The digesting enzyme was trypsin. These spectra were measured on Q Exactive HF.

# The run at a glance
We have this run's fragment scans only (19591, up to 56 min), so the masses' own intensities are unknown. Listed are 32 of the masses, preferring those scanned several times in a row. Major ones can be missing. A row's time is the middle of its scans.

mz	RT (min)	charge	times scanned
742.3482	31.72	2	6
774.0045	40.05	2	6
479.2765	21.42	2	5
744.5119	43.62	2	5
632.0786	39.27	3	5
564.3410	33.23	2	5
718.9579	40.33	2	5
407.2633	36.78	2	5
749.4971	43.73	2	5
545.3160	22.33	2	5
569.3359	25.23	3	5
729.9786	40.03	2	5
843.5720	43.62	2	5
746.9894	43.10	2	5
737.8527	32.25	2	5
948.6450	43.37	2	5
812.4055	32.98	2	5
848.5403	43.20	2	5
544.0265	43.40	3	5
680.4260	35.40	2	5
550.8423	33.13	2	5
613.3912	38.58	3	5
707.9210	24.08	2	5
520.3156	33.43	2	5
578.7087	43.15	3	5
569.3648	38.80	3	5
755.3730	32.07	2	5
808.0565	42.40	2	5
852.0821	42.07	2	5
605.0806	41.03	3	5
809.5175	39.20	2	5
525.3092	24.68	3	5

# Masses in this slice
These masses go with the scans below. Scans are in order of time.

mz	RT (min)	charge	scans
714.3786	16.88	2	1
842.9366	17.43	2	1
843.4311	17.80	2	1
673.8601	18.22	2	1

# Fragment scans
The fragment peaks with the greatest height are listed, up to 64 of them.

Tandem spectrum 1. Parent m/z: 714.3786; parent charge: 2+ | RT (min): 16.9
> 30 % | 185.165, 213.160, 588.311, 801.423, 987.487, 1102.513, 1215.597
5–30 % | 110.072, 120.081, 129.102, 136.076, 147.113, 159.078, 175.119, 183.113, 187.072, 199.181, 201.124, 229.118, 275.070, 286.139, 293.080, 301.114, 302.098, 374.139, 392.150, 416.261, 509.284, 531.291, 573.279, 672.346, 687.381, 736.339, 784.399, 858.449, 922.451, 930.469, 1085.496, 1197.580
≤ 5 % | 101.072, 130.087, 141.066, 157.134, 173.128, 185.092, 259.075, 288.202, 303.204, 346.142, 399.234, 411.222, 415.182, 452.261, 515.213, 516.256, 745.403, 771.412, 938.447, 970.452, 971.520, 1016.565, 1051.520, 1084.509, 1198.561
Assignments:
mz,ion
175.119,y1 +R
288.202,y2 +I
416.261,y3 +Q
531.291,y4 +D
588.311,y5 +G
687.381,y6 +V
801.423,y7 +N
930.469,y8 +E
987.487,y9 +G
1102.513,y10 +D
1215.597,y11 +L
213.160,b2 +VI
399.234,y3-NH3
784.399,y7-NH3
970.452,y9-NH3
1084.509,y10-H2O
1085.496,y10-NH3
1197.580,y11-H2O
1198.561,y11-NH3
185.165,a2
159.078,internal GE-CO
187.072,internal GE
201.124,internal LD-CO
229.118,internal LD
286.139,internal LDG
301.114,internal GEN
302.098,internal DGE
415.182,internal LDGE
101.072,immonium Q
Match: VILDGENVGDQIR [confident]

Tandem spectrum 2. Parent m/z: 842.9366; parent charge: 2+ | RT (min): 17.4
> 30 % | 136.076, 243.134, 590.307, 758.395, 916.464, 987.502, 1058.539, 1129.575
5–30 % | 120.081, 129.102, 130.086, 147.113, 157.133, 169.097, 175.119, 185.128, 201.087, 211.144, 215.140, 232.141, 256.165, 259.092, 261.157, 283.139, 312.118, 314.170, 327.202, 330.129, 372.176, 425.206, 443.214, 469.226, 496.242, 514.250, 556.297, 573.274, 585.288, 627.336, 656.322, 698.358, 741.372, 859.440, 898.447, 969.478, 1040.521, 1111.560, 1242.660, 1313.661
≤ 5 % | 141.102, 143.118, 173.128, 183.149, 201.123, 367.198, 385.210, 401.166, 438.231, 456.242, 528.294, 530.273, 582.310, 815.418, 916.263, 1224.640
Assignments:
mz,ion
175.119,y1 +R
232.141,y2 +G
590.307,y5 +PFN
758.395,y7 +PA
859.440,y8 +T
916.464,y9 +G
987.502,y10 +A
1058.539,y11 +A
1129.575,y12 +A
1242.660,y13 +L
243.134,b2 +IE
372.176,b3 +E
443.214,b4 +A
556.297,b5 +L
627.336,b6 +A
573.274,y5-NH3
741.372,y7-NH3
898.447,y9-H2O
1040.521,y11-H2O
1111.560,y12-H2O
1224.640,y13-H2O
425.206,b4-H2O
215.140,a2
141.102,internal PA-CO
157.133,internal AL-CO
169.097,internal PA
185.128,internal AL
201.087,internal EA
256.165,internal ALA
259.092,internal EE
312.118,internal EEA-H2O
314.170,internal EAL
327.202,internal ALAA
330.129,internal EEA
367.198,internal TPAP
385.210,internal EALA
120.081,immonium F
Match: IEEALAAAGTPAPFNGR [confident]

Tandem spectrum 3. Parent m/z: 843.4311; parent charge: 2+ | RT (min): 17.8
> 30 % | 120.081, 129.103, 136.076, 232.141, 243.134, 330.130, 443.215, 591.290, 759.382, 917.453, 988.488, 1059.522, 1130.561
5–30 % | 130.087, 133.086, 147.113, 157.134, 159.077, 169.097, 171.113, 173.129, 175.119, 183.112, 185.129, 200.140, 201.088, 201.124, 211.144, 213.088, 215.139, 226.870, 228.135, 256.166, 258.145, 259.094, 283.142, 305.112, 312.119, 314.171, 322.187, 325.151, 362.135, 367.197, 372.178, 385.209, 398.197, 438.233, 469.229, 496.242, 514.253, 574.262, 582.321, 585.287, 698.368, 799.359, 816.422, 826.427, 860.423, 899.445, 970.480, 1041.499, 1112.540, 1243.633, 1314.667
Compared with scan 2, this peptide measures about 0.99 Da heavier. The peaks in common include that scan's b2, b3, b4, y1 and y2. Moved by the same mass: that scan's y5 to 591.290, y7 to 759.382, y8 to 860.423, y9 to 917.453, y10 to 988.488.
Assignments:
mz,ion
175.119,y1 +R
232.141,y2 +G
591.290,y5 +PFN[Deamidated]
759.382,y7 +PA
860.423,y8 +T
917.453,y9 +G
988.488,y10 +A
1059.522,y11 +A
1130.561,y12 +A
1243.633,y13 +L
1314.667,y14 +A
243.134,b2 +IE
372.178,b3 +E
443.215,b4 +A
698.368,b7 +LAA
826.427,b9 +AG
574.262,y5-NH3
899.445,y9-H2O
970.480,y10-H2O
1041.499,y11-H2O
1112.540,y12-H2O
215.139,a2
157.134,internal AL-CO
159.077,internal GT
169.097,internal PA
185.129,internal AL
201.088,internal EA
256.166,internal ALA
259.094,internal EE
312.119,internal EEA-H2O
314.171,internal EAL
330.130,internal EEA
367.197,internal TPAP
385.209,internal EALA
120.081,immonium F
Match: IEEALAAAGTPAPFN[Deamidated]GR [confident]

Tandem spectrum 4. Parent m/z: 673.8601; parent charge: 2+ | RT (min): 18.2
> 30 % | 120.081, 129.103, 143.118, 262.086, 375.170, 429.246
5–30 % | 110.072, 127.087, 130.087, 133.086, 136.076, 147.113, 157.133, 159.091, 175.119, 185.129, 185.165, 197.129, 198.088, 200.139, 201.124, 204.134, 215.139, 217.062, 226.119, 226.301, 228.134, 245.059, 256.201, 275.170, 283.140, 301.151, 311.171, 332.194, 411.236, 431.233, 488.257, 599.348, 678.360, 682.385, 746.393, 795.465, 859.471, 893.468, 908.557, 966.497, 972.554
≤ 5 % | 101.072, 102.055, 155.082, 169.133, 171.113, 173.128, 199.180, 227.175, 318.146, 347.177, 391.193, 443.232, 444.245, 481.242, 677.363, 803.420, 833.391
Assignments:
mz,ion
147.113,y1 +K
204.134,y2 +G
275.170,y3 +A
332.194,y4 +G
429.246,y5 +P
599.348,y7 +GL
746.393,y8 +M[Oxidation]
859.471,y9 +I
972.554,y10 +L
262.086,b2 +M[Oxidation]N
375.170,b3 +L
488.257,b4 +L
129.103,y1-H2O
130.087,y1-NH3
682.385,y8-CH4SO
908.557,y10-CH4SO
198.088,b2-CH4SO
245.059,b2-NH3
311.171,b3-CH4SO
347.177,a3
127.087,internal PG-CO
143.118,internal GL-CO
155.082,internal PG
171.113,internal GL
199.180,internal LL-CO
200.139,internal NL-CO
226.119,internal PGA
227.175,internal LL
228.134,internal NL
283.140,internal PGAG
318.146,internal IM[Oxidation]G
431.233,internal LIM[Oxidation]G
Match: M[Oxidation]NLLIM[Oxidation]GLPGAGK [confident]

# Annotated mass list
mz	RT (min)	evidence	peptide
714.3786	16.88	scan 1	VILDGENVGDQIR
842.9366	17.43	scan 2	IEEALAAAGTPAPFNGR
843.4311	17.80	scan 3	IEEALAAAGTPAPFN[Deamidated]GR
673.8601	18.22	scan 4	M[Oxidation]NLLIM[Oxidation]GLPGAGK